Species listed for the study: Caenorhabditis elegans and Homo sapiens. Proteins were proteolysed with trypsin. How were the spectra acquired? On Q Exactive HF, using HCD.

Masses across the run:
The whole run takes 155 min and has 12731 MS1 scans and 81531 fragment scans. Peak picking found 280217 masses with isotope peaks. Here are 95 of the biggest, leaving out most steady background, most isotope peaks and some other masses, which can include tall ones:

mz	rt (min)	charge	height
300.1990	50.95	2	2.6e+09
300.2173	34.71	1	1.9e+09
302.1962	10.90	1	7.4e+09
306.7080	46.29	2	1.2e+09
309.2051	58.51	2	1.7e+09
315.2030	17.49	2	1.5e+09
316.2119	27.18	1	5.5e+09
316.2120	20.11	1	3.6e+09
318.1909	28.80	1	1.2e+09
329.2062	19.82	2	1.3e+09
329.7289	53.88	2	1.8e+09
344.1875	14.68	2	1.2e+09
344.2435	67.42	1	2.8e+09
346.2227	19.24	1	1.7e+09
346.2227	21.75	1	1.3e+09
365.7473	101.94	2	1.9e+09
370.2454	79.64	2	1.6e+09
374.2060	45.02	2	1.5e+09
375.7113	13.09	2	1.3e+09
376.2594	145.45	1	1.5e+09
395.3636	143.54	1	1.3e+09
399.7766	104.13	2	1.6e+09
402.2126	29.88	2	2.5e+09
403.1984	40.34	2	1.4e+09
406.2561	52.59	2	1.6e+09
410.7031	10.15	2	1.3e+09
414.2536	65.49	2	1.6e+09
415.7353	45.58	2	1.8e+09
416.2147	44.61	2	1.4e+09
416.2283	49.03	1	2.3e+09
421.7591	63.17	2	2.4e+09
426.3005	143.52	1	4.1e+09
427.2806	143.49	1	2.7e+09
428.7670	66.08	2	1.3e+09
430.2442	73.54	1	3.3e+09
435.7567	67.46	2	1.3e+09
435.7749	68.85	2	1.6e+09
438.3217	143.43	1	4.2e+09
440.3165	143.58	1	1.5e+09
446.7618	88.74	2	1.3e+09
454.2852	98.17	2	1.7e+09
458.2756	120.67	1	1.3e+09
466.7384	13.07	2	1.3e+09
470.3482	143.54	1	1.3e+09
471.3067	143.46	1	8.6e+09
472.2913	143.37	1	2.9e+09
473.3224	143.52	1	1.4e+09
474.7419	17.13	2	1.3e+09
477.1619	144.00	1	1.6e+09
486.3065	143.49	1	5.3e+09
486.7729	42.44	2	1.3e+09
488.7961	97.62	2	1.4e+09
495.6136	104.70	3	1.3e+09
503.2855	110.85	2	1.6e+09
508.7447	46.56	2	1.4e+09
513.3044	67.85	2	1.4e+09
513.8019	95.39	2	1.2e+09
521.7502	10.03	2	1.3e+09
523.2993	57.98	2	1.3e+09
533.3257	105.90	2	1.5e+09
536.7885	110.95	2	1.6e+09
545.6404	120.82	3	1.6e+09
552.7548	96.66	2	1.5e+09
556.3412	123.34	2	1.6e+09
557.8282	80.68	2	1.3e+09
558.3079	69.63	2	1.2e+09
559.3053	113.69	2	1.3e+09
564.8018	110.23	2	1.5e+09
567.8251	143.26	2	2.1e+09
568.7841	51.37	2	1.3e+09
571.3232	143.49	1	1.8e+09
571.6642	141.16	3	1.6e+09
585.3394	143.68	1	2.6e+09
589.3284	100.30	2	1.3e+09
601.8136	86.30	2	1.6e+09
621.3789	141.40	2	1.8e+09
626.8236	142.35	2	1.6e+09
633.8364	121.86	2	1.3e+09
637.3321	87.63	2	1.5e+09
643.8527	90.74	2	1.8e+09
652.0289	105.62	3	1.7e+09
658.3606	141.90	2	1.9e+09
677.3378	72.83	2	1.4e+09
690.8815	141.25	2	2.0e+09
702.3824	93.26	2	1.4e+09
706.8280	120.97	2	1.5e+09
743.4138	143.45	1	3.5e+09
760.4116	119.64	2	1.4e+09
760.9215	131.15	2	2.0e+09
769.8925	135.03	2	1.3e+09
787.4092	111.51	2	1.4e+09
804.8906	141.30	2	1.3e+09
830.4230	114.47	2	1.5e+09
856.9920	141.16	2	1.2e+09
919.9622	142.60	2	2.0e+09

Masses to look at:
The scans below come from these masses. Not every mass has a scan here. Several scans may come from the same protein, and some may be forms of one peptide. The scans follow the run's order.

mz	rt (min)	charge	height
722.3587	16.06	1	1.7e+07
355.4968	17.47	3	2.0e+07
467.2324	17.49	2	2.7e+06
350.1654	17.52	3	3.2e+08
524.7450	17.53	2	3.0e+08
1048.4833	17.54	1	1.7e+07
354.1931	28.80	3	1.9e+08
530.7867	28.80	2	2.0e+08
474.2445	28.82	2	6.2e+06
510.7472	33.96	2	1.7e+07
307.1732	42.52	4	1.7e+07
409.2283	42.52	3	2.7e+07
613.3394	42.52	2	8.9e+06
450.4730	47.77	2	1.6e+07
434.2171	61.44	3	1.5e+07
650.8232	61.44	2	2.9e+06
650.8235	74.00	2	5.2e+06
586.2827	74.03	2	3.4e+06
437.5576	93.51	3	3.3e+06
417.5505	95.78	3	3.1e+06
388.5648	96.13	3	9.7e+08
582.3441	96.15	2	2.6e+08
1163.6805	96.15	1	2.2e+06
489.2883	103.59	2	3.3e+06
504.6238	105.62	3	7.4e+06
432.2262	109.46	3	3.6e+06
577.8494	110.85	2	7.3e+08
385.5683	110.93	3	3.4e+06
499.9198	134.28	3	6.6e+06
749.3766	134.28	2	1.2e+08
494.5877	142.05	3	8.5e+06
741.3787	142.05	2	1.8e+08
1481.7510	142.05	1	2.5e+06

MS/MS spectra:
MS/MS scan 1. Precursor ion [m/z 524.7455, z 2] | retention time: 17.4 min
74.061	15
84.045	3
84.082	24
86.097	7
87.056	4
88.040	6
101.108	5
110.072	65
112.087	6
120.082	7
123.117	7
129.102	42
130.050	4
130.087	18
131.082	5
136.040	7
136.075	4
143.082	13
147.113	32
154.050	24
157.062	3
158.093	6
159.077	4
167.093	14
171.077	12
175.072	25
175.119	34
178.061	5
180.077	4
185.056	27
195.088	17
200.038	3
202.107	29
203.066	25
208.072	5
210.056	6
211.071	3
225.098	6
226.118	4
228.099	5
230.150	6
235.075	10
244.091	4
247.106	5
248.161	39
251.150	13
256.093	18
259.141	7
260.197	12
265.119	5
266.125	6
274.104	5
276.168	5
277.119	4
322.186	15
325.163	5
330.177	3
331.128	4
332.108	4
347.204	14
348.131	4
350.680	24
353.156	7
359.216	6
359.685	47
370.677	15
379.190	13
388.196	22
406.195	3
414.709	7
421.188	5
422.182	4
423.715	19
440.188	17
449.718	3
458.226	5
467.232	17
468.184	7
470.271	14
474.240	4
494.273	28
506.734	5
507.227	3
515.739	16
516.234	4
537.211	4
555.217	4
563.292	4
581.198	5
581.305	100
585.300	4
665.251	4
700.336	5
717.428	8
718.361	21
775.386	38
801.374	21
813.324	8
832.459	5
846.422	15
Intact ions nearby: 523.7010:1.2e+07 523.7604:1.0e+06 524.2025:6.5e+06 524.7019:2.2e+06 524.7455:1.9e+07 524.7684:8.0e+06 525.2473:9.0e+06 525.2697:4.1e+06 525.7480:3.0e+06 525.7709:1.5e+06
Proposed sequence: DSAGHSFATR
Confidence: very high, 99%
Peak annotations:
m/z 581.305: y5
m/z 110.072: immonium H
m/z 359.685: y6(2+)
m/z 775.386: y7
m/z 175.119: y1
m/z 494.273: y4
m/z 185.056: b2-H2O
m/z 175.072: a2
m/z 203.066: b2
m/z 350.680: y6-H2O(2+)
m/z 388.196: y7(2+)
m/z 718.361: y6
m/z 423.715: y8(2+)
m/z 256.093: b3-H2O
m/z 440.188: a5
m/z 467.232: y9(2+)
m/z 195.088: internal GH
m/z 515.739: prec-H2O(2+)
m/z 74.061: immonium T
m/z 846.422: y8
m/z 167.093: internal GH-CO
m/z 347.204: y3
m/z 379.190: y7-H2O(2+)
m/z 259.141: y2-NH3
m/z 120.082: immonium F
m/z 468.184: b5
m/z 414.709: y8-H2O(2+)
m/z 353.156: internal SAGH
m/z 158.093: y1-NH3
m/z 225.098: internal HS
m/z 112.087: immonium R-NH3
m/z 266.125: internal AGH
m/z 88.040: a1
m/z 274.104: b3
m/z 131.082: internal SA-CO
m/z 276.168: y2
m/z 458.226: y9-H2O(2+)
m/z 537.211: b6-H2O
m/z 516.234: prec-NH3(2+)
m/z 159.077: internal SA
m/z 555.217: b6
m/z 563.292: y5-H2O
m/z 331.128: b4
m/z 330.177: y3-NH3

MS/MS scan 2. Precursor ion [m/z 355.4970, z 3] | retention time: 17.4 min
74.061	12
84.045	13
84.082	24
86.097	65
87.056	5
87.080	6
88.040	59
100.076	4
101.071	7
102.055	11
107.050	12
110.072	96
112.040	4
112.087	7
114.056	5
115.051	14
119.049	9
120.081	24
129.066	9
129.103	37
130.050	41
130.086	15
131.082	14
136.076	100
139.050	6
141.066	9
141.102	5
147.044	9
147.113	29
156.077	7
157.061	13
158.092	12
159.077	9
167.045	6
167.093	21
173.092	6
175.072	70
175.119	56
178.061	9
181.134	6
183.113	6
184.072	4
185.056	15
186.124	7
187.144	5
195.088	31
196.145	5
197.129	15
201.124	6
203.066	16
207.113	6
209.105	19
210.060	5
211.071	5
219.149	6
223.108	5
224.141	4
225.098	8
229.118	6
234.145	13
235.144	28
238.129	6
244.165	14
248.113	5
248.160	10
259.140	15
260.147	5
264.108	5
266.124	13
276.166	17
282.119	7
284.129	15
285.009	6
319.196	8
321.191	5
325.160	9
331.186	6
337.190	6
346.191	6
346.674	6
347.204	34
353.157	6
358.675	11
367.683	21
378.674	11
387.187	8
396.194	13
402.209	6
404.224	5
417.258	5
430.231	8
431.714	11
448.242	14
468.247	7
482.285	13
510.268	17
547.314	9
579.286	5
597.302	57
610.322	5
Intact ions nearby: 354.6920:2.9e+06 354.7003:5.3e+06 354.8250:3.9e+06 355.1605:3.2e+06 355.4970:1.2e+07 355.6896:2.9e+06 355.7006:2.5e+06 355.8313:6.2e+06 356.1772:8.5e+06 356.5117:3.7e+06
Proposed sequence: no confident match

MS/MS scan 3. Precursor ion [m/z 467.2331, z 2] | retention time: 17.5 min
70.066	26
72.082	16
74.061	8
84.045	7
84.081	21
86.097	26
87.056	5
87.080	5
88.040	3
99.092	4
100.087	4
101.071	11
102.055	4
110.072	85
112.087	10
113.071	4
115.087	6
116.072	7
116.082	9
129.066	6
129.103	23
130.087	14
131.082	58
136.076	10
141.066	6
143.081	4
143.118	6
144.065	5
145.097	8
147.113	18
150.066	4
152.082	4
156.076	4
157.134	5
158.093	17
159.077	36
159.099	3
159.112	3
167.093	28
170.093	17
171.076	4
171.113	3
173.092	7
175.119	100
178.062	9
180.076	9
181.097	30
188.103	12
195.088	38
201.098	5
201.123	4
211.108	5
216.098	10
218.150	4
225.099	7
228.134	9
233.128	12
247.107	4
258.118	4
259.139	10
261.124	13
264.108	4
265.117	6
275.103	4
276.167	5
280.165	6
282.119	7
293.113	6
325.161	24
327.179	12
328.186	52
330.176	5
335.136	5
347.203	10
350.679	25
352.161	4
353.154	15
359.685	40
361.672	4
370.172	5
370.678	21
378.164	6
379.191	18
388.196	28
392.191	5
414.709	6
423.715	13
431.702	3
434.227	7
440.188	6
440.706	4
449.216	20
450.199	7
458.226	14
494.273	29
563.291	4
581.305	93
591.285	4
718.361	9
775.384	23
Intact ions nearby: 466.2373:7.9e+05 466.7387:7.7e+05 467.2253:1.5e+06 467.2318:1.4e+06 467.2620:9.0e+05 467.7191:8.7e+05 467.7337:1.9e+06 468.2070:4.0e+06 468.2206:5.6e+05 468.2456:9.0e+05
Relative to scan 1, the neutral mass is about 115.02 Da lighter. Shared peaks include scan 1's y3, y4, y5, y6, y6(2+), y7, y7(2+) and y8(2+). Moved by the same mass: scan 1's b3 to 159.077 (b2 here), b4 to 216.098 (b3 here), b5 to 353.154 (b4 here), b6 to 440.188 (b5 here).
Proposed sequence: SAGHSFATR
Confidence: very high, 99%
Peak annotations:
m/z 175.119: y1
m/z 581.305: y5
m/z 110.072: immonium H
m/z 131.082: a2
m/z 359.685: y6(2+)
m/z 195.088: internal GH
m/z 159.077: b2
m/z 494.273: y4
m/z 388.196: y7(2+)
m/z 167.093: internal GH-CO
m/z 350.679: y6-H2O(2+)
m/z 325.161: a4
m/z 775.384: y7
m/z 379.191: y7-H2O(2+)
m/z 158.093: y1-NH3
m/z 353.154: b4
m/z 458.226: prec-H2O(2+)
m/z 423.715: y8(2+)
m/z 188.103: a3
m/z 101.071: internal AG-CO
m/z 347.203: y3
m/z 216.098: b3
m/z 259.139: y2-NH3
m/z 112.087: immonium R-NH3
m/z 718.361: y6
m/z 74.061: immonium T
m/z 145.097: internal AT-CO
m/z 225.099: internal HS
m/z 173.092: internal AT
m/z 282.119: internal GHS
m/z 414.709: y8-H2O(2+)
m/z 141.066: b2-H2O
m/z 129.066: internal AG
m/z 440.188: b5
m/z 330.176: y3-NH3
m/z 276.167: y2
m/z 563.291: y5-H2O
m/z 264.108: internal GHS-H2O

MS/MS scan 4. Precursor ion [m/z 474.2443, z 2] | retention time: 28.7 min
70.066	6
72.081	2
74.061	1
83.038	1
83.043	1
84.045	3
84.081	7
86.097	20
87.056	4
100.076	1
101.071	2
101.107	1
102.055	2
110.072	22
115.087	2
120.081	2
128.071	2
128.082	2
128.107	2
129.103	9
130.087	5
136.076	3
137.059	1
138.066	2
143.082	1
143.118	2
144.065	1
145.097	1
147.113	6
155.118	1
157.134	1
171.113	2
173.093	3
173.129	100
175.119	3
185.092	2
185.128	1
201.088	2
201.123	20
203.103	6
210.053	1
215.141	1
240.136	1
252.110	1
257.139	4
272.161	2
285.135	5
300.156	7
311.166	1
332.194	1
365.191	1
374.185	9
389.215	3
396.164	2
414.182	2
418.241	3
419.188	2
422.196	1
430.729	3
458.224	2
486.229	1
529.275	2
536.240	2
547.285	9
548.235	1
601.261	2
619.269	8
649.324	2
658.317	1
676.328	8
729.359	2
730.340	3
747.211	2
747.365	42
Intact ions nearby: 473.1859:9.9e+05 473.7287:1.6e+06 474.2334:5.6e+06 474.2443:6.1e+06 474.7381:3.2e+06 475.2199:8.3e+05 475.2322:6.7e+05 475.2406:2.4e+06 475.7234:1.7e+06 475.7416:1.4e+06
Proposed sequence: SIAEERDK
Confidence: very high, 99%
Peak annotations:
m/z 173.129: a2
m/z 747.365: y6
m/z 201.123: b2
m/z 86.097: immonium L/I
m/z 547.285: y4
m/z 374.185: y6(2+)
m/z 129.103: y1-H2O
m/z 676.328: y5
m/z 84.081: immonium K-NH3
m/z 147.113: y1
m/z 130.087: y1-NH3
m/z 84.045: immonium E-H2O
m/z 173.093: internal AE-CO
m/z 430.729: y7(2+)
m/z 730.340: y6-NH3
m/z 418.241: y3
m/z 201.088: internal AE
m/z 102.055: immonium E
m/z 729.359: y6-H2O
m/z 529.275: y4-H2O
m/z 272.161: b3
m/z 486.229: internal AEER
m/z 185.128: internal IA
m/z 157.134: internal IA-CO
m/z 658.317: y5-H2O
m/z 101.107: immonium K

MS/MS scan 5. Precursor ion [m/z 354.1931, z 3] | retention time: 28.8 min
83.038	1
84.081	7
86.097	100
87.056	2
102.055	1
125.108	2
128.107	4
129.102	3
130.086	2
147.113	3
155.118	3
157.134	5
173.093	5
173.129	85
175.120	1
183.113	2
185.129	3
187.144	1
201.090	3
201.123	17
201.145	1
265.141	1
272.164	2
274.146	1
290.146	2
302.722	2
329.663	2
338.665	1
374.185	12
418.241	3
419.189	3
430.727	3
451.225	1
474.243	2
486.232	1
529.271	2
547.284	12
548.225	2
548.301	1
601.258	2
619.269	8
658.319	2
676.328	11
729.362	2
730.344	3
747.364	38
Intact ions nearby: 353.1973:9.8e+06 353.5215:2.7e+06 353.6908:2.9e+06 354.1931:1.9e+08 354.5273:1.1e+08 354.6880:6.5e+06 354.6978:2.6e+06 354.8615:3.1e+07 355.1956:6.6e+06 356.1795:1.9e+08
Against scan 4, this peptide measures about 113.08 Da heavier. The two peak together, so the shorter may have broken off the longer in the ion source. Shared peaks include that scan's y1, y3, y4, y5, y6, y6(2+) and y7(2+).
Proposed sequence: LSIAEERDK
Confidence: very high, 99%
Peak annotations:
m/z 86.097: immonium L/I
m/z 173.129: a2
m/z 747.364: y6
m/z 201.123: b2
m/z 547.284: y4
m/z 374.185: y6(2+)
m/z 676.328: y5
m/z 84.081: immonium K-NH3
m/z 157.134: internal IA-CO
m/z 147.113: y1
m/z 185.129: internal IA
m/z 730.344: y6-NH3
m/z 430.727: y7(2+)
m/z 129.102: y1-H2O
m/z 418.241: y3
m/z 658.319: y5-H2O
m/z 329.663: y5-H2O(2+)
m/z 183.113: b2-H2O
m/z 130.086: y1-NH3
m/z 474.243: y8(2+)
m/z 529.271: y4-H2O
m/z 274.146: y4(2+)
m/z 486.232: internal AEER
m/z 265.141: y4-H2O(2+)
m/z 102.055: immonium E
m/z 338.665: y5(2+)

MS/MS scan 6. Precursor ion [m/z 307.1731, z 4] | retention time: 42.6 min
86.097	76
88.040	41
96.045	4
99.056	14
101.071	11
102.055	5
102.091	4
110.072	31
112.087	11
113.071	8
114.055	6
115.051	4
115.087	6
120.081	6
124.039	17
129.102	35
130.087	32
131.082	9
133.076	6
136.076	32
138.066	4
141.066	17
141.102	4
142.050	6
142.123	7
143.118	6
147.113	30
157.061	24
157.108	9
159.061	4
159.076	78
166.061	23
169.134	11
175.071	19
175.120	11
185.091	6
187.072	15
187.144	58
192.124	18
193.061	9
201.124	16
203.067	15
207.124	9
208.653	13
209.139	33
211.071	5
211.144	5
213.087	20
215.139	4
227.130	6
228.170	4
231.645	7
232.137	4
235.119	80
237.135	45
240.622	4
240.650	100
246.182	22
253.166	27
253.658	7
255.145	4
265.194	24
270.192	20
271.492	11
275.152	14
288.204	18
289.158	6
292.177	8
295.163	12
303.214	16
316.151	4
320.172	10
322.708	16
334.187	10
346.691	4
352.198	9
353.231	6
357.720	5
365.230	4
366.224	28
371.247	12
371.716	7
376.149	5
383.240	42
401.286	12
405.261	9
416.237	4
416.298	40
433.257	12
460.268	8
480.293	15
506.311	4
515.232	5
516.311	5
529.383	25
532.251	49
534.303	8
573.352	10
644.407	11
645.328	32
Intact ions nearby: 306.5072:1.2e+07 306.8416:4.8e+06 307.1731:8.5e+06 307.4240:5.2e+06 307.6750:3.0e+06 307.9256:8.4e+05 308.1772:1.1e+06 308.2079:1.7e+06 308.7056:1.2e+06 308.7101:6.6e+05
Proposed sequence: TIRYPDPHVK
Confidence: very high, 99%
Peak annotations:
m/z 240.650: y4(2+)
m/z 86.097: immonium L/I
m/z 187.144: a2
m/z 532.251: internal RYPD
m/z 383.240: y3
m/z 88.040: immonium D
m/z 129.102: y1-H2O
m/z 130.087: y1-NH3
m/z 136.076: immonium Y
m/z 110.072: immonium H
m/z 147.113: y1
m/z 246.182: y2
m/z 192.124: y3(2+)
m/z 480.293: y4
m/z 433.257: internal IRY
m/z 112.087: immonium R-NH3
m/z 334.187: internal PHV
m/z 534.303: b4
m/z 353.231: b3-H2O
m/z 289.158: y5-H2O(2+)
m/z 376.149: internal YPD
m/z 506.311: a4
m/z 215.139: b2
m/z 228.170: y2-H2O
m/z 346.691: y6(2+)
m/z 232.137: y4-NH3(2+)
m/z 365.230: y3-H2O

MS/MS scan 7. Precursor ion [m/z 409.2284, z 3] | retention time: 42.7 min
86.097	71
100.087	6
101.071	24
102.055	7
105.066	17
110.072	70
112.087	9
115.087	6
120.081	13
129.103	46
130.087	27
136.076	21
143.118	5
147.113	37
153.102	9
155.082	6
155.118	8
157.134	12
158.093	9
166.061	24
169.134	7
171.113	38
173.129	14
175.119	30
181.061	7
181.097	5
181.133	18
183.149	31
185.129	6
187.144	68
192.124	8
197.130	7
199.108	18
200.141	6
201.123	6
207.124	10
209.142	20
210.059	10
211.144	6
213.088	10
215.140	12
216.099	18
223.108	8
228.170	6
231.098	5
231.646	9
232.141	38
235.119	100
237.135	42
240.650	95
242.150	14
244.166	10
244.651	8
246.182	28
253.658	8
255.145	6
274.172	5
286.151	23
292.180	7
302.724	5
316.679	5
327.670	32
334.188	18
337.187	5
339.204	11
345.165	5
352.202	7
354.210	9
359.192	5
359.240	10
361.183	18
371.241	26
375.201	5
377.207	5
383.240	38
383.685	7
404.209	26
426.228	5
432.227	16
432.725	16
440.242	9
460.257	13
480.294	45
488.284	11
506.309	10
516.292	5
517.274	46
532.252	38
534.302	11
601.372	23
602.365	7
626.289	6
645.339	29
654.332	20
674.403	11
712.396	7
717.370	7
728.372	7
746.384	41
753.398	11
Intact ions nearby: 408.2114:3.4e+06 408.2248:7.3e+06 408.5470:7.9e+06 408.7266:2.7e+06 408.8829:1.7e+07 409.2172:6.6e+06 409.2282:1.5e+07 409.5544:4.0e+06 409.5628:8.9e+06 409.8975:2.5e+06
Same neutral mass as scan 6, at another charge and at about the same time. The peaks in common include that scan's b2, b4, y1, y2, y3, y3(2+), y4 and y4(2+).
Proposed sequence: TIRYPDPHVK
Confidence: very high, 99%
Peak annotations:
m/z 240.650: y4(2+)
m/z 86.097: immonium L/I
m/z 110.072: immonium H
m/z 187.144: a2
m/z 517.274: b4-NH3
m/z 129.103: y1-H2O
m/z 480.294: y4
m/z 746.384: b6
m/z 532.252: internal RYPD
m/z 383.240: y3
m/z 147.113: y1
m/z 246.182: y2
m/z 130.087: y1-NH3
m/z 371.241: b3
m/z 136.076: immonium Y
m/z 334.188: internal PHV
m/z 215.140: b2
m/z 534.302: b4
m/z 506.309: a4
m/z 112.087: immonium R-NH3
m/z 354.210: b3-NH3
m/z 192.124: y3(2+)
m/z 197.130: b2-H2O
m/z 728.372: b6-H2O
m/z 228.170: y2-H2O
m/z 516.292: b4-H2O

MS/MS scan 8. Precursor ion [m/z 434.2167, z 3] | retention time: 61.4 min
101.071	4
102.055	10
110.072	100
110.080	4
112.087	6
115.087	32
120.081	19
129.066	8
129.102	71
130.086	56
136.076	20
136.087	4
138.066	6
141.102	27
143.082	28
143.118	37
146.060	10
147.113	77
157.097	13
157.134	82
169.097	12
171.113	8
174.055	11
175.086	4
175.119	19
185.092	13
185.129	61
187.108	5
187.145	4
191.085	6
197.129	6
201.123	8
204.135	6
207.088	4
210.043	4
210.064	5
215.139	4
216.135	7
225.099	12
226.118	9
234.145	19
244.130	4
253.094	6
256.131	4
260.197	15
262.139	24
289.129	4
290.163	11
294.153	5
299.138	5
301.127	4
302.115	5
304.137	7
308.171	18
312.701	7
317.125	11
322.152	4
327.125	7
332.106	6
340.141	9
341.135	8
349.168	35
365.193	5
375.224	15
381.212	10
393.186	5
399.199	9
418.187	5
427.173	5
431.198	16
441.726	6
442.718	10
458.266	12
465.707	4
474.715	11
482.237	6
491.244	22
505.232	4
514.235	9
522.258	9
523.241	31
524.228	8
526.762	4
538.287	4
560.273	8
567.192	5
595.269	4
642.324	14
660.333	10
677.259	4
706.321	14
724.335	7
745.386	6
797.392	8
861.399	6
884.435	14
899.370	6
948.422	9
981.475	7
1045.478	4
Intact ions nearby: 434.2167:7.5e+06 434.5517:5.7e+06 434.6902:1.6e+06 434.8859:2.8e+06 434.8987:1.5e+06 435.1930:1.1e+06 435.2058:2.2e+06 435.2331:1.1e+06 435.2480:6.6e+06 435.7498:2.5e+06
Proposed sequence: LAAPSHW(ox)M(ox)LDK
Confidence: high, 90%
Peak annotations:
m/z 110.072: immonium H
m/z 157.134: a2
m/z 147.113: y1
m/z 129.102: y1-H2O
m/z 185.129: b2
m/z 130.086: y1-NH3
m/z 523.241: y8(2+)
m/z 262.139: y2
m/z 491.244: y8-CH4SO(2+)
m/z 431.198: y6(2+)
m/z 375.224: y3
m/z 706.321: y5-H2O
m/z 474.715: y7(2+)
m/z 660.333: y5-CH4SO
m/z 442.718: y7-CH4SO(2+)
m/z 399.199: y6-CH4SO(2+)
m/z 514.235: y8-H2O(2+)
m/z 522.258: y4
m/z 948.422: y7
m/z 797.392: y6-CH4SO
m/z 524.228: internal PSHW(ox)
m/z 724.335: y5
m/z 981.475: y8-CH4SO
m/z 861.399: y6
m/z 427.173: internal SHW(ox)
m/z 393.186: internal APSH
m/z 505.232: y4-NH3
m/z 322.152: internal PSH
m/z 244.130: y2-H2O
m/z 1045.478: y8
m/z 465.707: y7-H2O(2+)
m/z 256.131: internal APS

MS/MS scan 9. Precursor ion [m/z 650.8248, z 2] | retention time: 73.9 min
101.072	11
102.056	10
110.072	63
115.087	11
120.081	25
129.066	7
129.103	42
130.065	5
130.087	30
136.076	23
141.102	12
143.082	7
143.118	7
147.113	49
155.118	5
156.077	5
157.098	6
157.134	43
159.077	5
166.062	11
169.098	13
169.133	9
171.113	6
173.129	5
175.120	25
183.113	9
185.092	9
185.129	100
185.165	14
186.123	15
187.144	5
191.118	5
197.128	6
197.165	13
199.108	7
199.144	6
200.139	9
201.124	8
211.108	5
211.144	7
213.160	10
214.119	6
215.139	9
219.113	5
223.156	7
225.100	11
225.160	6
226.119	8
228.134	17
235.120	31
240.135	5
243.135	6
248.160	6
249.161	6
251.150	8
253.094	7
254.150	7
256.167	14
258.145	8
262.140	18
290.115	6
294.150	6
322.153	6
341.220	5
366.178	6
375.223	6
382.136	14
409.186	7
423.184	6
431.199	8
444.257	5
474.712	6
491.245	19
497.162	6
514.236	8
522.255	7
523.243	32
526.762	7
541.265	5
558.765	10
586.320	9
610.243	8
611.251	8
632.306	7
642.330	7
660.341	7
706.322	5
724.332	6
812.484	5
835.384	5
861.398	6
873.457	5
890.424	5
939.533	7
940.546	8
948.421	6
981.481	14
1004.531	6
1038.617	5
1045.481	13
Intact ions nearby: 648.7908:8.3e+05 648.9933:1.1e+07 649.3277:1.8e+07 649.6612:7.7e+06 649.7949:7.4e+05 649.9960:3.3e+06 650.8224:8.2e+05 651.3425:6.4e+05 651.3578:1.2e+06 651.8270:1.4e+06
Same neutral mass as scan 8, at another charge, but 13 min later. Shared peaks include scan 8's y4, y5, y6, y6(2+), y7, y7(2+), y8 and y8(2+).
Proposed sequence: LAAPSHW(ox)M(ox)LDK
Confidence: moderate, 75%
Peak annotations:
m/z 185.129: b2
m/z 110.072: immonium H
m/z 147.113: y1
m/z 157.134: a2
m/z 129.103: y1-H2O
m/z 523.243: y8(2+)
m/z 130.087: y1-NH3
m/z 491.245: y8-CH4SO(2+)
m/z 262.140: y2
m/z 256.167: b3
m/z 981.481: y8-CH4SO
m/z 1045.481: y8
m/z 558.765: y9(2+)
m/z 514.236: y8-H2O(2+)
m/z 431.199: y6(2+)
m/z 660.341: y5-CH4SO
m/z 522.255: y4
m/z 526.762: y9-CH4SO(2+)
m/z 375.223: y3
m/z 724.332: y5
m/z 861.398: y6
m/z 948.421: y7
m/z 474.712: y7(2+)
m/z 322.153: internal PSH
m/z 706.322: y5-H2O
m/z 240.135: internal AAP

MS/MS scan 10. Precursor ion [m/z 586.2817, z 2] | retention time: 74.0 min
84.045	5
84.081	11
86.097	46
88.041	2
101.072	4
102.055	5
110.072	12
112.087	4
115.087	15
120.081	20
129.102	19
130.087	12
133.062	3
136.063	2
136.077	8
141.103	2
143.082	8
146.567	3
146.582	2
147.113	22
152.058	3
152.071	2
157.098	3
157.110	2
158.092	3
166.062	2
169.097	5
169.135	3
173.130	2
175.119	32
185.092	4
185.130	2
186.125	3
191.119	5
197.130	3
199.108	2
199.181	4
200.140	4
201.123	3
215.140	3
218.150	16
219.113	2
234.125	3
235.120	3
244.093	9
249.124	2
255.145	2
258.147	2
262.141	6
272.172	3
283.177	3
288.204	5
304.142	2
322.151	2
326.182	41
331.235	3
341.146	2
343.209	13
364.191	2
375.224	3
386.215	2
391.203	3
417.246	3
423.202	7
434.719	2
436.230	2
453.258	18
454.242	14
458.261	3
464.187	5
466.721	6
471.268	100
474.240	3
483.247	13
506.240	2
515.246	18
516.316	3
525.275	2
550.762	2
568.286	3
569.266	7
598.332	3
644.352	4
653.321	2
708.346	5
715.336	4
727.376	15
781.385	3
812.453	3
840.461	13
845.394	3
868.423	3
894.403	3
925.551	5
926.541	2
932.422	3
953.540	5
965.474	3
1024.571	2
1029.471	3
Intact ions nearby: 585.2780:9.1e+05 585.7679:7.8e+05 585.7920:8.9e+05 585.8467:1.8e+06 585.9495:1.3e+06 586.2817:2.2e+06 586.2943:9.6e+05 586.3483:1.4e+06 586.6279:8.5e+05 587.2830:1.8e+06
Relative to scan 8, the neutral mass is about 129.08 Da lighter. Recurring here: that scan's y1, y2 and y3.
Proposed sequence: AAPSHWM(ox)LDK
Confidence: high, 90%
Next best: AAPSHW(ox)MLDK [very low, 5%]
Peak annotations (best match):
m/z 86.097: immonium L/I
m/z 147.113: y1
m/z 129.102: y1-H2O
m/z 515.246: y8(2+)
m/z 115.087: a2
m/z 483.247: y8-CH4SO(2+)
m/z 130.087: y1-NH3
m/z 110.072: immonium H
m/z 84.081: immonium K-NH3
m/z 143.082: b2
m/z 423.202: y6(2+)
m/z 262.141: y2
m/z 466.721: y7(2+)
m/z 708.346: y5
m/z 391.203: y6-CH4SO(2+)
m/z 845.394: y6
m/z 932.422: y7
m/z 1029.471: y8
m/z 375.224: y3
m/z 458.261: y4-CH4SO
m/z 88.041: immonium D
m/z 322.151: internal PSH
m/z 550.762: y9(2+)
m/z 506.240: y8-H2O(2+)
m/z 304.142: internal PSH-H2O
m/z 434.719: y7-CH4SO(2+)

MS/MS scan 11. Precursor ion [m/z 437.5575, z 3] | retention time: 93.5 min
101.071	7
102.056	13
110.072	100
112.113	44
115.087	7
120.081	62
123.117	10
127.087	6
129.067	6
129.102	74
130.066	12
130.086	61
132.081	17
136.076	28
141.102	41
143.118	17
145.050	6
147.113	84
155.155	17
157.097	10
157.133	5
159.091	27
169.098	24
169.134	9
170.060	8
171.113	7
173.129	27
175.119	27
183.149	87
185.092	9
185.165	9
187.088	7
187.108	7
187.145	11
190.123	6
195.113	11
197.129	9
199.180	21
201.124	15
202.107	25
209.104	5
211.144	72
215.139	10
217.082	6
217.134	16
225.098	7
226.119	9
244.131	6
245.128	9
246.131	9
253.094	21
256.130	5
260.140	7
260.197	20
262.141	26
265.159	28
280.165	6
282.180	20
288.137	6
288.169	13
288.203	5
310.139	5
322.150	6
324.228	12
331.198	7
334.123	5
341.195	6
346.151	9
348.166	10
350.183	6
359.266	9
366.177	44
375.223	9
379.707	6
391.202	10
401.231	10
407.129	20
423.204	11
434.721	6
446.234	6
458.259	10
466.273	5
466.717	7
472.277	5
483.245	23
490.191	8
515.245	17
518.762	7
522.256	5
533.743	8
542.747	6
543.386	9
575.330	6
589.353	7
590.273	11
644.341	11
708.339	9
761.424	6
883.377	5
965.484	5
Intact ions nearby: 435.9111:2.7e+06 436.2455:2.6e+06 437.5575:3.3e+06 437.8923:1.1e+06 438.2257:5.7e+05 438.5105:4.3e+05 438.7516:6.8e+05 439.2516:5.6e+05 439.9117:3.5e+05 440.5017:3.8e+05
Relative to scan 8, the neutral mass is about 10.02 Da heavier. Shared peaks include that scan's y1, y2, y3 and y4.
Proposed sequence: (+26)-LAAPSHWM(ox)LDK
Confidence: high, 85%
Peak annotations:
m/z 110.072: immonium H
m/z 183.149: a2
m/z 147.113: y1
m/z 129.102: y1-H2O
m/z 211.144: b2
m/z 130.086: y1-NH3
m/z 112.113: a1
m/z 159.091: immonium W
m/z 262.141: y2
m/z 483.245: y8-CH4SO(2+)
m/z 282.180: b3
m/z 515.245: y8(2+)
m/z 644.341: y5-CH4SO
m/z 423.204: y6(2+)
m/z 458.259: y4-CH4SO
m/z 391.202: y6-CH4SO(2+)
m/z 708.339: y5
m/z 375.223: y3
m/z 466.717: y7(2+)
m/z 434.721: y7-CH4SO(2+)
m/z 322.150: internal PSH
m/z 244.131: y2-H2O
m/z 466.273: b5
m/z 522.256: y4
m/z 965.484: y8-CH4SO
m/z 256.130: internal APS

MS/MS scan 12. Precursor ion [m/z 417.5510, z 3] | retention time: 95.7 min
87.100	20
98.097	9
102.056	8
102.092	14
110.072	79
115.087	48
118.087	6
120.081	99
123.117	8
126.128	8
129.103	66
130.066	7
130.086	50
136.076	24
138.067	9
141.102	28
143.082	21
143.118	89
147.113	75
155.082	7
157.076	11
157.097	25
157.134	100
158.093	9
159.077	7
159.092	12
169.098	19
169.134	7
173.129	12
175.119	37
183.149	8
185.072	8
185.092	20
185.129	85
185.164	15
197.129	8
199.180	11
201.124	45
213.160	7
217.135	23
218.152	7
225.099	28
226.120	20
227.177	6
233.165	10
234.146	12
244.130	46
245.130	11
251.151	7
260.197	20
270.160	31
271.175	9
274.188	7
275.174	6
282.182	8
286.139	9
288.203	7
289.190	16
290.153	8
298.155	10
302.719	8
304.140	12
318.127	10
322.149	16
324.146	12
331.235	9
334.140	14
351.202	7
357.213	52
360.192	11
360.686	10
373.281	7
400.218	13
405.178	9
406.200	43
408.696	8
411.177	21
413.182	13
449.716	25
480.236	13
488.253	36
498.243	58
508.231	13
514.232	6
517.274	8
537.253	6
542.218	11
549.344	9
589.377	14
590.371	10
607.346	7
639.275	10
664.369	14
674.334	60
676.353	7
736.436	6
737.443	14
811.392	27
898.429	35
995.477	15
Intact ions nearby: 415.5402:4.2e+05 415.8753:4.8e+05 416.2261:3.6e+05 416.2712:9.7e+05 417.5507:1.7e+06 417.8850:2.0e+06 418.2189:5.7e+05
Relative to scan 8, the neutral mass is about 50.00 Da lighter. Shared peaks include scan 8's b2 and y1. Moved by the same mass, divided by the ion's charge: scan 8's y5 to 674.334, y6 to 811.392, y6(2+) to 406.200, y7 to 898.429, y7(2+) to 449.716.
Proposed sequence: LAAPSHWMLD(-h2o)K
Confidence: high, 90%
Peak annotations:
m/z 157.134: a2
m/z 185.129: b2
m/z 110.072: immonium H
m/z 147.113: y1
m/z 129.103: y1-H2O
m/z 674.334: y5
m/z 498.243: y8(2+)
m/z 357.213: y3
m/z 130.086: y1-NH3
m/z 244.130: y2
m/z 406.200: y6(2+)
m/z 488.253: y4
m/z 898.429: y7
m/z 811.392: y6
m/z 449.716: y7(2+)
m/z 411.177: internal SHW
m/z 226.120: y2-H2O
m/z 322.149: internal PSH
m/z 995.477: y8
m/z 508.231: internal PSHW
m/z 304.140: internal PSH-H2O
m/z 159.092: immonium W
m/z 542.218: internal SHWM
m/z 639.275: internal PSHWM

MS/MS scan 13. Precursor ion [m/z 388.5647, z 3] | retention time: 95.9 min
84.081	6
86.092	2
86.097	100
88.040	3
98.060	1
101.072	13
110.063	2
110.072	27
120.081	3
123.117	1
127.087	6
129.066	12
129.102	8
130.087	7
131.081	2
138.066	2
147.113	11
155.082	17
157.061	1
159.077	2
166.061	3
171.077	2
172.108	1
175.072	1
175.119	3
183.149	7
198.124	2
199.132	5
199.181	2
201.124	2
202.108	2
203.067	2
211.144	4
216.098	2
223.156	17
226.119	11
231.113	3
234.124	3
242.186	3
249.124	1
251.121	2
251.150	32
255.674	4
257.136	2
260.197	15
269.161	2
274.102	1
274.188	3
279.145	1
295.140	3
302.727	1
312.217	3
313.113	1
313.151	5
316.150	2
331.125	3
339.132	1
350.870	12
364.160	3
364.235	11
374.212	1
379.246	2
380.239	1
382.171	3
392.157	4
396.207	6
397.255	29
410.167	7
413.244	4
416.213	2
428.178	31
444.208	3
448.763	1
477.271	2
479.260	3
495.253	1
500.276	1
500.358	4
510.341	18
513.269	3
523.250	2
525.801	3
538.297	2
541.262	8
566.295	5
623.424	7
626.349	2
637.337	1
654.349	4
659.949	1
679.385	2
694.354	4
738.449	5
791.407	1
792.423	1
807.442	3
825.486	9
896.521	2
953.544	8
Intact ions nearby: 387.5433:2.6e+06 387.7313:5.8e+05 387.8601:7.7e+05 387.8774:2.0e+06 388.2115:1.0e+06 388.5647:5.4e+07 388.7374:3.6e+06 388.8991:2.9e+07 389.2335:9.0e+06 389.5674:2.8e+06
Proposed sequence: LPGASDIIHIK
Confidence: very high, 99%
Peak annotations:
m/z 86.097: immonium L/I
m/z 251.150: internal IH
m/z 428.178: internal PGASD
m/z 397.255: y3
m/z 110.072: immonium H
m/z 510.341: y4
m/z 155.082: internal PG
m/z 223.156: internal IH-CO
m/z 260.197: y2
m/z 101.072: internal GA-CO
m/z 129.066: internal GA
m/z 350.870: y10(3+)
m/z 147.113: y1
m/z 364.235: internal IIH
m/z 226.119: internal PGA
m/z 825.486: y7
m/z 541.262: b6
m/z 129.102: y1-H2O
m/z 953.544: y9
m/z 130.087: y1-NH3
m/z 183.149: a2
m/z 623.424: y5
m/z 127.087: internal PG-CO
m/z 84.081: immonium K-NH3
m/z 199.132: y3(2+)
m/z 313.151: internal PGAS
m/z 738.449: y6
m/z 654.349: b7
m/z 413.244: y7(2+)
m/z 255.674: y4(2+)
m/z 211.144: b2
m/z 525.801: y10(2+)
m/z 479.260: internal DIIH
m/z 88.040: immonium D
m/z 312.217: y5(2+)
m/z 331.125: internal GASD
m/z 242.186: y2-H2O
m/z 513.269: a6
m/z 216.098: internal GAS
m/z 523.250: b6-H2O
m/z 316.150: internal SDI
m/z 896.521: y8
m/z 626.349: a7
m/z 203.067: internal SD
m/z 131.081: internal AS-CO
m/z 159.077: internal AS
m/z 477.271: y9(2+)
m/z 379.246: y3-H2O
m/z 274.102: internal ASD
m/z 448.763: y8(2+)
m/z 175.072: internal SD-CO

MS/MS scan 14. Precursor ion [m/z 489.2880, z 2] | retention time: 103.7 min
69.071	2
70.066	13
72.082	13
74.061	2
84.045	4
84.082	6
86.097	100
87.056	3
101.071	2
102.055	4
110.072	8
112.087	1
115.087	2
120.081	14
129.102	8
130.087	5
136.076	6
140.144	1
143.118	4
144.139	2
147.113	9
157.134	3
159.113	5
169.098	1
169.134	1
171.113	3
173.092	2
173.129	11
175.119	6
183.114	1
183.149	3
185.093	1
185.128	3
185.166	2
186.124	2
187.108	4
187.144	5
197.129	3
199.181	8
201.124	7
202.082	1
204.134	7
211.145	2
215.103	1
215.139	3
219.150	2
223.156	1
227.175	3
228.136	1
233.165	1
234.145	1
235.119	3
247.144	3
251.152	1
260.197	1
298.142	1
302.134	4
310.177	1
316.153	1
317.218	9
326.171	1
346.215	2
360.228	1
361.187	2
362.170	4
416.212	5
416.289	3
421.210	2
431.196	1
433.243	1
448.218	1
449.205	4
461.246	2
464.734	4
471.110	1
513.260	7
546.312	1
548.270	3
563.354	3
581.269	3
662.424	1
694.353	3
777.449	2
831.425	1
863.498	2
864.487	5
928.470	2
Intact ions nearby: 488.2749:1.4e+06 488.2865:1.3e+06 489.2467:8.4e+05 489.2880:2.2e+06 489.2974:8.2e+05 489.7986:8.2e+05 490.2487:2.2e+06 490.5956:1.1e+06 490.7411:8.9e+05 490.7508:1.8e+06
Proposed sequence: ISN(deam)VFVIGK
Confidence: very high, 99%
Peak annotations:
m/z 86.097: immonium L/I
m/z 120.081: immonium F
m/z 72.082: immonium V
m/z 173.129: a2
m/z 317.218: y3
m/z 147.113: y1
m/z 129.102: y1-H2O
m/z 204.134: y2
m/z 201.124: b2
m/z 84.082: immonium K-NH3
m/z 864.487: y8
m/z 130.087: y1-NH3
m/z 362.170: internal N(deam)VF
m/z 143.118: internal IG-CO
m/z 449.205: internal SN(deam)VF
m/z 302.134: internal SN(deam)V
m/z 187.108: y2-NH3
m/z 247.144: internal VF
m/z 171.113: internal IG
m/z 563.354: y5
m/z 416.289: y4
m/z 186.124: y2-H2O
m/z 777.449: y7
m/z 219.150: internal VF-CO
m/z 346.215: internal VFV
m/z 215.103: internal N(deam)V
m/z 298.142: b3-H2O
m/z 316.153: b3
m/z 183.114: b2-H2O
m/z 662.424: y6
m/z 360.228: internal FVI

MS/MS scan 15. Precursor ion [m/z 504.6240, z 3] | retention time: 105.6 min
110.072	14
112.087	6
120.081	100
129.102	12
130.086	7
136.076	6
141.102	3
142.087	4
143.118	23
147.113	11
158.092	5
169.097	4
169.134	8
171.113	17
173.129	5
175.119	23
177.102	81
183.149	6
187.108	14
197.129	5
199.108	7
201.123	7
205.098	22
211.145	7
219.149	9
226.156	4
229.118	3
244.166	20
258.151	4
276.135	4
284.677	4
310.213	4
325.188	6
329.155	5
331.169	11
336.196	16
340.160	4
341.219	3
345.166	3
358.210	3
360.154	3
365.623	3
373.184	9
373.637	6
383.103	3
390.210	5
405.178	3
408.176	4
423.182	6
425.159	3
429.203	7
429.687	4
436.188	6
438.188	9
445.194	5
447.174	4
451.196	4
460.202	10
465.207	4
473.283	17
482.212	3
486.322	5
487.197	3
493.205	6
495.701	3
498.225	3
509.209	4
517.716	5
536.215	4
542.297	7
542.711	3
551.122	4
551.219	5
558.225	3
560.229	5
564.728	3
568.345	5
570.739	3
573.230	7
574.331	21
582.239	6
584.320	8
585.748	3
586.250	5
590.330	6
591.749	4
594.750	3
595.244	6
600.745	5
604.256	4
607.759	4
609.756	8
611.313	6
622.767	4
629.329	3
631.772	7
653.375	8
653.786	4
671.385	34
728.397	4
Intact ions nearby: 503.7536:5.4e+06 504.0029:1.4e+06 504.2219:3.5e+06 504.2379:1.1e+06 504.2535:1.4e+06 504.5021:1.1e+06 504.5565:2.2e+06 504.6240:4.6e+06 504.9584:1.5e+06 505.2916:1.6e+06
Proposed sequence: GNK(cm)ALVSLPTGAGIR
Confidence: moderate, 70%
Peak annotations:
m/z 671.385: y7
m/z 175.119: y1
m/z 574.331: y6
m/z 473.283: y5
m/z 336.196: y7(2+)
m/z 653.375: y7-H2O
m/z 584.320: b12(2+)
m/z 429.203: b4
m/z 542.297: b5
m/z 112.087: immonium R-NH3
m/z 158.092: y1-NH3
m/z 728.397: b7
m/z 340.160: b3-H2O

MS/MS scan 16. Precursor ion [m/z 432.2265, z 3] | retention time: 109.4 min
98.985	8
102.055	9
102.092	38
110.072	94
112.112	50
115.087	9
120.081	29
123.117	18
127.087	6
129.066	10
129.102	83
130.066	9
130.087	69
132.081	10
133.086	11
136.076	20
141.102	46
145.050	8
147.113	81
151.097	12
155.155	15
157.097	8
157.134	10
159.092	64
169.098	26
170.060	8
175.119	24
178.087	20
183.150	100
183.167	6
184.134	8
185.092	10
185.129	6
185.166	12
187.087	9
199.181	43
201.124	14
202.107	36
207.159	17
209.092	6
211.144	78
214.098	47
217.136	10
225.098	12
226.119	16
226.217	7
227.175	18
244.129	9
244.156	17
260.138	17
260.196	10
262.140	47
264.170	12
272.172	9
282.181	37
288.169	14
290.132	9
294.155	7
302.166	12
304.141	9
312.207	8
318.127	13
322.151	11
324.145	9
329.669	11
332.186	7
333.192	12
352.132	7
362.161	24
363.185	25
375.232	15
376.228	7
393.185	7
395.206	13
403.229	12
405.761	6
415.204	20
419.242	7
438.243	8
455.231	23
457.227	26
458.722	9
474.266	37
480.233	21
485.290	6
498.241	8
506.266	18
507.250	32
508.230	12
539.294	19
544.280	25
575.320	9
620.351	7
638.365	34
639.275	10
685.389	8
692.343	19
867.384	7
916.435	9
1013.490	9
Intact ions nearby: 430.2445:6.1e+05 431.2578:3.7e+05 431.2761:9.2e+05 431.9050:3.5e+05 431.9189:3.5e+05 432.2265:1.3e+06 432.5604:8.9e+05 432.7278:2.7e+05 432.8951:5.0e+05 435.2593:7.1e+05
Relative to scan 11, the neutral mass is about 15.99 Da lighter. Shared peaks include that scan's b2, b3, y1 and y2. Moved by the same mass, divided by the ion's charge: that scan's y4 to 506.266, y5 to 692.343, y6(2+) to 415.204, y7(2+) to 458.722, y8(2+) to 507.250.
Proposed sequence: (+26)-LAAPSHWMLDK
Confidence: moderate, 80%
Peak annotations:
m/z 183.150: a2
m/z 110.072: immonium H
m/z 129.102: y1-H2O
m/z 147.113: y1
m/z 211.144: b2
m/z 130.087: y1-NH3
m/z 159.092: immonium W
m/z 112.112: a1
m/z 262.140: y2
m/z 282.181: b3
m/z 507.250: y8(2+)
m/z 415.204: y6(2+)
m/z 692.343: y5
m/z 506.266: y4
m/z 395.206: b7(2+)
m/z 264.170: b3-H2O
m/z 302.166: b6(2+)
m/z 508.230: internal PSHW
m/z 322.151: internal PSH
m/z 639.275: internal PSHWM
m/z 244.129: y2-H2O
m/z 916.435: y7
m/z 458.722: y7(2+)
m/z 1013.490: y8
m/z 304.141: internal PSH-H2O
m/z 498.241: y8-H2O(2+)

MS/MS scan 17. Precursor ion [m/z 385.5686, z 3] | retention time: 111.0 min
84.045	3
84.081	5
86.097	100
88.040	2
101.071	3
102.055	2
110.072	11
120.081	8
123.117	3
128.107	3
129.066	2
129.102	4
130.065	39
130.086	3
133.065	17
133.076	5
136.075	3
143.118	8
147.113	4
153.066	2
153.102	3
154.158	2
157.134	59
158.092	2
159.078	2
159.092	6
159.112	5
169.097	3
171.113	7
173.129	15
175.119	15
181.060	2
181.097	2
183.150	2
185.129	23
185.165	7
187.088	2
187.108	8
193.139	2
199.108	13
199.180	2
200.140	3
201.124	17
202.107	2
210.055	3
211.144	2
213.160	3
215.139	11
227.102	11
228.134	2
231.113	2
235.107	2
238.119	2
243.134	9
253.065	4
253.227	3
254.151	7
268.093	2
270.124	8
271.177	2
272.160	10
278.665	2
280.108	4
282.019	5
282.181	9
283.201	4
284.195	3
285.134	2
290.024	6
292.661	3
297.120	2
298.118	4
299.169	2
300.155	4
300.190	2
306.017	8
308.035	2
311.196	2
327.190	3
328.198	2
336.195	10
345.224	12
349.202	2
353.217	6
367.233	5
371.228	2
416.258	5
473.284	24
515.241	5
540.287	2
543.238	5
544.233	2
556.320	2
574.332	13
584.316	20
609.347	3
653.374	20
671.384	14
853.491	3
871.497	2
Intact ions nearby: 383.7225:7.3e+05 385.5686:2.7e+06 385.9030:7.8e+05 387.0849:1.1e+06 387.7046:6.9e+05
Proposed sequence: ALVSLPTGAGIR
Confidence: very high, 99%
Peak annotations:
m/z 86.097: immonium L/I
m/z 157.134: a2
m/z 473.284: y5
m/z 185.129: b2
m/z 653.374: y7-H2O
m/z 201.124: internal SL
m/z 173.129: internal SL-CO
m/z 175.119: y1
m/z 671.384: y7
m/z 574.332: y6
m/z 199.108: internal PT
m/z 345.224: y3
m/z 336.195: y7(2+)
m/z 282.181: internal LVS-H2O
m/z 187.108: internal VS
m/z 143.118: internal GI-CO
m/z 185.165: internal LV-CO
m/z 171.113: internal GI
m/z 353.217: b4-H2O
m/z 159.112: internal VS-CO
m/z 416.258: y4
m/z 213.160: internal LV
m/z 853.491: y9-H2O
m/z 327.190: y7-H2O(2+)
m/z 284.195: b3
m/z 101.071: internal GA-CO
m/z 169.097: internal VS-H2O
m/z 871.497: y9
m/z 271.177: y2-NH3
m/z 556.320: y6-H2O
m/z 328.198: y3-NH3
m/z 300.190: internal LVS
m/z 211.144: internal LP
m/z 183.150: internal LP-CO
m/z 158.092: y1-NH3
m/z 299.169: internal GAGI
m/z 129.066: internal GA
m/z 278.665: y6-H2O(2+)
m/z 371.228: b4
m/z 181.097: internal PT-H2O
m/z 159.078: internal TG

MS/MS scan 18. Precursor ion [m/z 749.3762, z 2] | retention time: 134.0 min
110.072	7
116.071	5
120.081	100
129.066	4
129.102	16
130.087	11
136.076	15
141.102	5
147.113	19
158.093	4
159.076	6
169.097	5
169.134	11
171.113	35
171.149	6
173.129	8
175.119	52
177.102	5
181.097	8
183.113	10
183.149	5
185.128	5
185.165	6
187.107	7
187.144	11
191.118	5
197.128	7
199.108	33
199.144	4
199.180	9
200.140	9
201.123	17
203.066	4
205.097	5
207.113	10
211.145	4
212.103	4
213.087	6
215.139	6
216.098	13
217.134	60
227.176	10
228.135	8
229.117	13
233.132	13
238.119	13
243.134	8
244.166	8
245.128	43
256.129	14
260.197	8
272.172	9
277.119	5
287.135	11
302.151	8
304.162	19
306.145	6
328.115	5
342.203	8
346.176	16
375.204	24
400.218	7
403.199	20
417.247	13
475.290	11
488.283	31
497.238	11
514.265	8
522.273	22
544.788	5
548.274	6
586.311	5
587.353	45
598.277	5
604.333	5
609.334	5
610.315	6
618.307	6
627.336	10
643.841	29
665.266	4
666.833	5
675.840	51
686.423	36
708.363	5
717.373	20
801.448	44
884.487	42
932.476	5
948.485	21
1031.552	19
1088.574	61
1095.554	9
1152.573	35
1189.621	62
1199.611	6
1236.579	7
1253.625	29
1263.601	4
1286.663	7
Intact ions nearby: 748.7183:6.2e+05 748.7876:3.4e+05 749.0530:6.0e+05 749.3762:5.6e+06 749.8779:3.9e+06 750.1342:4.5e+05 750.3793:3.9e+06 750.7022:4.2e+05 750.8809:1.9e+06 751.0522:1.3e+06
Proposed sequence: FPTGFM(ox)DVVAIER
Confidence: very high, 99%
Peak annotations:
m/z 120.081: immonium F
m/z 1189.621: y11-CH4SO
m/z 1088.574: y10-CH4SO
m/z 217.134: a2
m/z 175.119: y1
m/z 675.840: y12(2+)
m/z 587.353: y5
m/z 801.448: y7
m/z 245.128: b2
m/z 884.487: y8-CH4SO
m/z 686.423: y6
m/z 171.113: internal VA
m/z 1152.573: y10
m/z 199.108: internal PT
m/z 488.283: y4
m/z 643.841: y12-CH4SO(2+)
m/z 1253.625: y11
m/z 375.204: a4
m/z 948.485: y8
m/z 717.373: prec-CH4SO(2+)
m/z 403.199: b4
m/z 1031.552: y9-CH4SO
m/z 304.162: y2
m/z 346.176: b3
m/z 256.129: internal PTG
m/z 417.247: y3
m/z 238.119: internal PTG-H2O
m/z 287.135: y2-NH3
m/z 1095.554: y9
m/z 243.134: internal IE
m/z 181.097: internal PT-H2O
m/z 400.218: y3-NH3
m/z 215.139: internal IE-CO
m/z 306.145: internal TGF
m/z 159.076: internal TG
m/z 171.149: internal VV-CO
m/z 618.307: y11-H2O(2+)
m/z 177.102: internal GF-CO
m/z 205.097: internal GF
m/z 185.128: internal AI
m/z 666.833: y12-H2O(2+)
m/z 665.266: internal PTGFM(ox)D
m/z 158.093: y1-NH3
m/z 199.144: internal VV

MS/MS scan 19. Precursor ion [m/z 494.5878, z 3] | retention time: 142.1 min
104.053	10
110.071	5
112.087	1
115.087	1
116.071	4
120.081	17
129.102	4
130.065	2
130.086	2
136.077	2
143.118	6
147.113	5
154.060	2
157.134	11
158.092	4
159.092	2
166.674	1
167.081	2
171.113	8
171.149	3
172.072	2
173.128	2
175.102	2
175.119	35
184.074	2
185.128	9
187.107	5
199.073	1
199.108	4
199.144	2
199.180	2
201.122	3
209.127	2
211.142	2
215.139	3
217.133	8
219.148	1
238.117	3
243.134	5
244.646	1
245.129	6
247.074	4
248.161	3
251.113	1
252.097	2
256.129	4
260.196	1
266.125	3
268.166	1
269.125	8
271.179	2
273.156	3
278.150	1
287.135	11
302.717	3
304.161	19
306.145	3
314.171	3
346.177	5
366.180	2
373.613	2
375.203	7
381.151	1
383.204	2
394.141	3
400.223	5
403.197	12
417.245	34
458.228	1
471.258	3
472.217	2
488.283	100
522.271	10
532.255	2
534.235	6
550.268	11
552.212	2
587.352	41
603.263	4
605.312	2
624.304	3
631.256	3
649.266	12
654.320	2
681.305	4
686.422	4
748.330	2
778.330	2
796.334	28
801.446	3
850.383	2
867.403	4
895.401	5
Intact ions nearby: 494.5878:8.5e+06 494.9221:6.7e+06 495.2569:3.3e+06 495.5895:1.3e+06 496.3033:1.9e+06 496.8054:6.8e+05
Against scan 18, the neutral mass is about 16.00 Da lighter. Shared peaks include scan 18's b4, y1, y2, y3, y4, y5, y6 and y7.
Proposed sequence: FPTGFMDVVAIER
Confidence: very high, 99%
Peak annotations:
m/z 488.283: y4
m/z 587.352: y5
m/z 175.119: y1
m/z 417.245: y3
m/z 796.334: b7
m/z 304.161: y2
m/z 120.081: immonium F
m/z 649.266: internal PTGFMD
m/z 403.197: b4
m/z 157.134: internal AI-CO
m/z 287.135: y2-NH3
m/z 550.268: b5
m/z 104.053: immonium M
m/z 522.271: a5
m/z 185.128: internal AI
m/z 171.113: internal VA
m/z 217.133: a2
m/z 375.203: a4
m/z 143.118: internal VA-CO
m/z 534.235: internal PTGFM
m/z 245.129: b2
m/z 243.134: internal IE
m/z 895.401: b8
m/z 346.177: b3
m/z 400.223: y3-NH3
m/z 686.422: y6
m/z 199.108: internal PT
m/z 867.403: a8
m/z 256.129: internal PTG
m/z 247.074: internal MD
m/z 158.092: y1-NH3
m/z 681.305: b6
m/z 801.446: y7
m/z 215.139: internal IE-CO
m/z 314.171: internal DVV
m/z 306.145: internal TGF
m/z 471.258: y4-NH3
m/z 171.149: internal VV-CO
m/z 238.117: internal PTG-H2O
m/z 394.141: internal FMD
m/z 209.127: y3(2+)
m/z 199.144: internal VV
m/z 778.330: b7-H2O
m/z 532.255: b5-H2O
m/z 244.646: y4(2+)
m/z 112.087: immonium R-NH3

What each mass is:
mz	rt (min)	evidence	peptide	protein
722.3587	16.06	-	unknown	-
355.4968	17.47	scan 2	unknown	-
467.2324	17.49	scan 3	SAGHSFATR	rps-4
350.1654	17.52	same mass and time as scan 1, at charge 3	DSAGHSFATR	rps-4
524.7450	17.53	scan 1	DSAGHSFATR	rps-4
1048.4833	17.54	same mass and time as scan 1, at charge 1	DSAGHSFATR	rps-4
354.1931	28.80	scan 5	LSIAEERDK	rps-4
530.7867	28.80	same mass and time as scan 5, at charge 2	LSIAEERDK	rps-4
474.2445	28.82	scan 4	SIAEERDK	rps-4
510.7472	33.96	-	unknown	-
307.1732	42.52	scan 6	TIRYPDPHVK	rps-4
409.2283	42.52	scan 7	TIRYPDPHVK	rps-4
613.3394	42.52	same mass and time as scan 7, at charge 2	TIRYPDPHVK	rps-4
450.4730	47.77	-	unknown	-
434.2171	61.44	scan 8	LAAPSHW(ox)M(ox)LDK	rps-4
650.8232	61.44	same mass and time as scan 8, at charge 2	LAAPSHW(ox)M(ox)LDK	rps-4
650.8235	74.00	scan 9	LAAPSHW(ox)M(ox)LDK (uncertain)	rps-4, if the peptide is right
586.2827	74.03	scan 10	AAPSHWM(ox)LDK (site uncertain)	rps-4
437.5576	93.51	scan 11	(+26)-LAAPSHWM(ox)LDK	rps-4
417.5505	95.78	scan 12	LAAPSHWMLD(-h2o)K	rps-4
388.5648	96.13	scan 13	LPGASDIIHIK	rps-4
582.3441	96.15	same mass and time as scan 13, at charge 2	LPGASDIIHIK	rps-4
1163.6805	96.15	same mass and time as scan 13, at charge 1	LPGASDIIHIK	rps-4
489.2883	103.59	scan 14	ISN(deam)VFVIGK	rps-4
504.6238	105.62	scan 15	GNK(cm)ALVSLPTGAGIR (uncertain)	rps-4, if the peptide is right
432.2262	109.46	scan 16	(+26)-LAAPSHWMLDK (uncertain)	rps-4, if the peptide is right
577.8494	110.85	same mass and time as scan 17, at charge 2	ALVSLPTGAGIR	rps-4
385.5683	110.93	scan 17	ALVSLPTGAGIR	rps-4
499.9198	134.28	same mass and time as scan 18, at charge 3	FPTGFM(ox)DVVAIER	rps-4
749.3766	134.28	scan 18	FPTGFM(ox)DVVAIER	rps-4
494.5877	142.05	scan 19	FPTGFMDVVAIER	rps-4
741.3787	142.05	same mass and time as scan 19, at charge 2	FPTGFMDVVAIER	rps-4
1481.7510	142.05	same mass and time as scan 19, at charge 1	FPTGFMDVVAIER	rps-4

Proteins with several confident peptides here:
- Scans 1, 3, 4, 5, 6, 7, 8, 10, 11, 12, 13, 14, 17, 18 and 19: 11 peptides of Small ribosomal subunit protein eS4 (rps-4, Q9N3X2). These scans cover residues 11-21, 81-93, 145-154, 200-229 and 233-253 of its 259 residues. Scans 9, 15 and 16 may belong here too.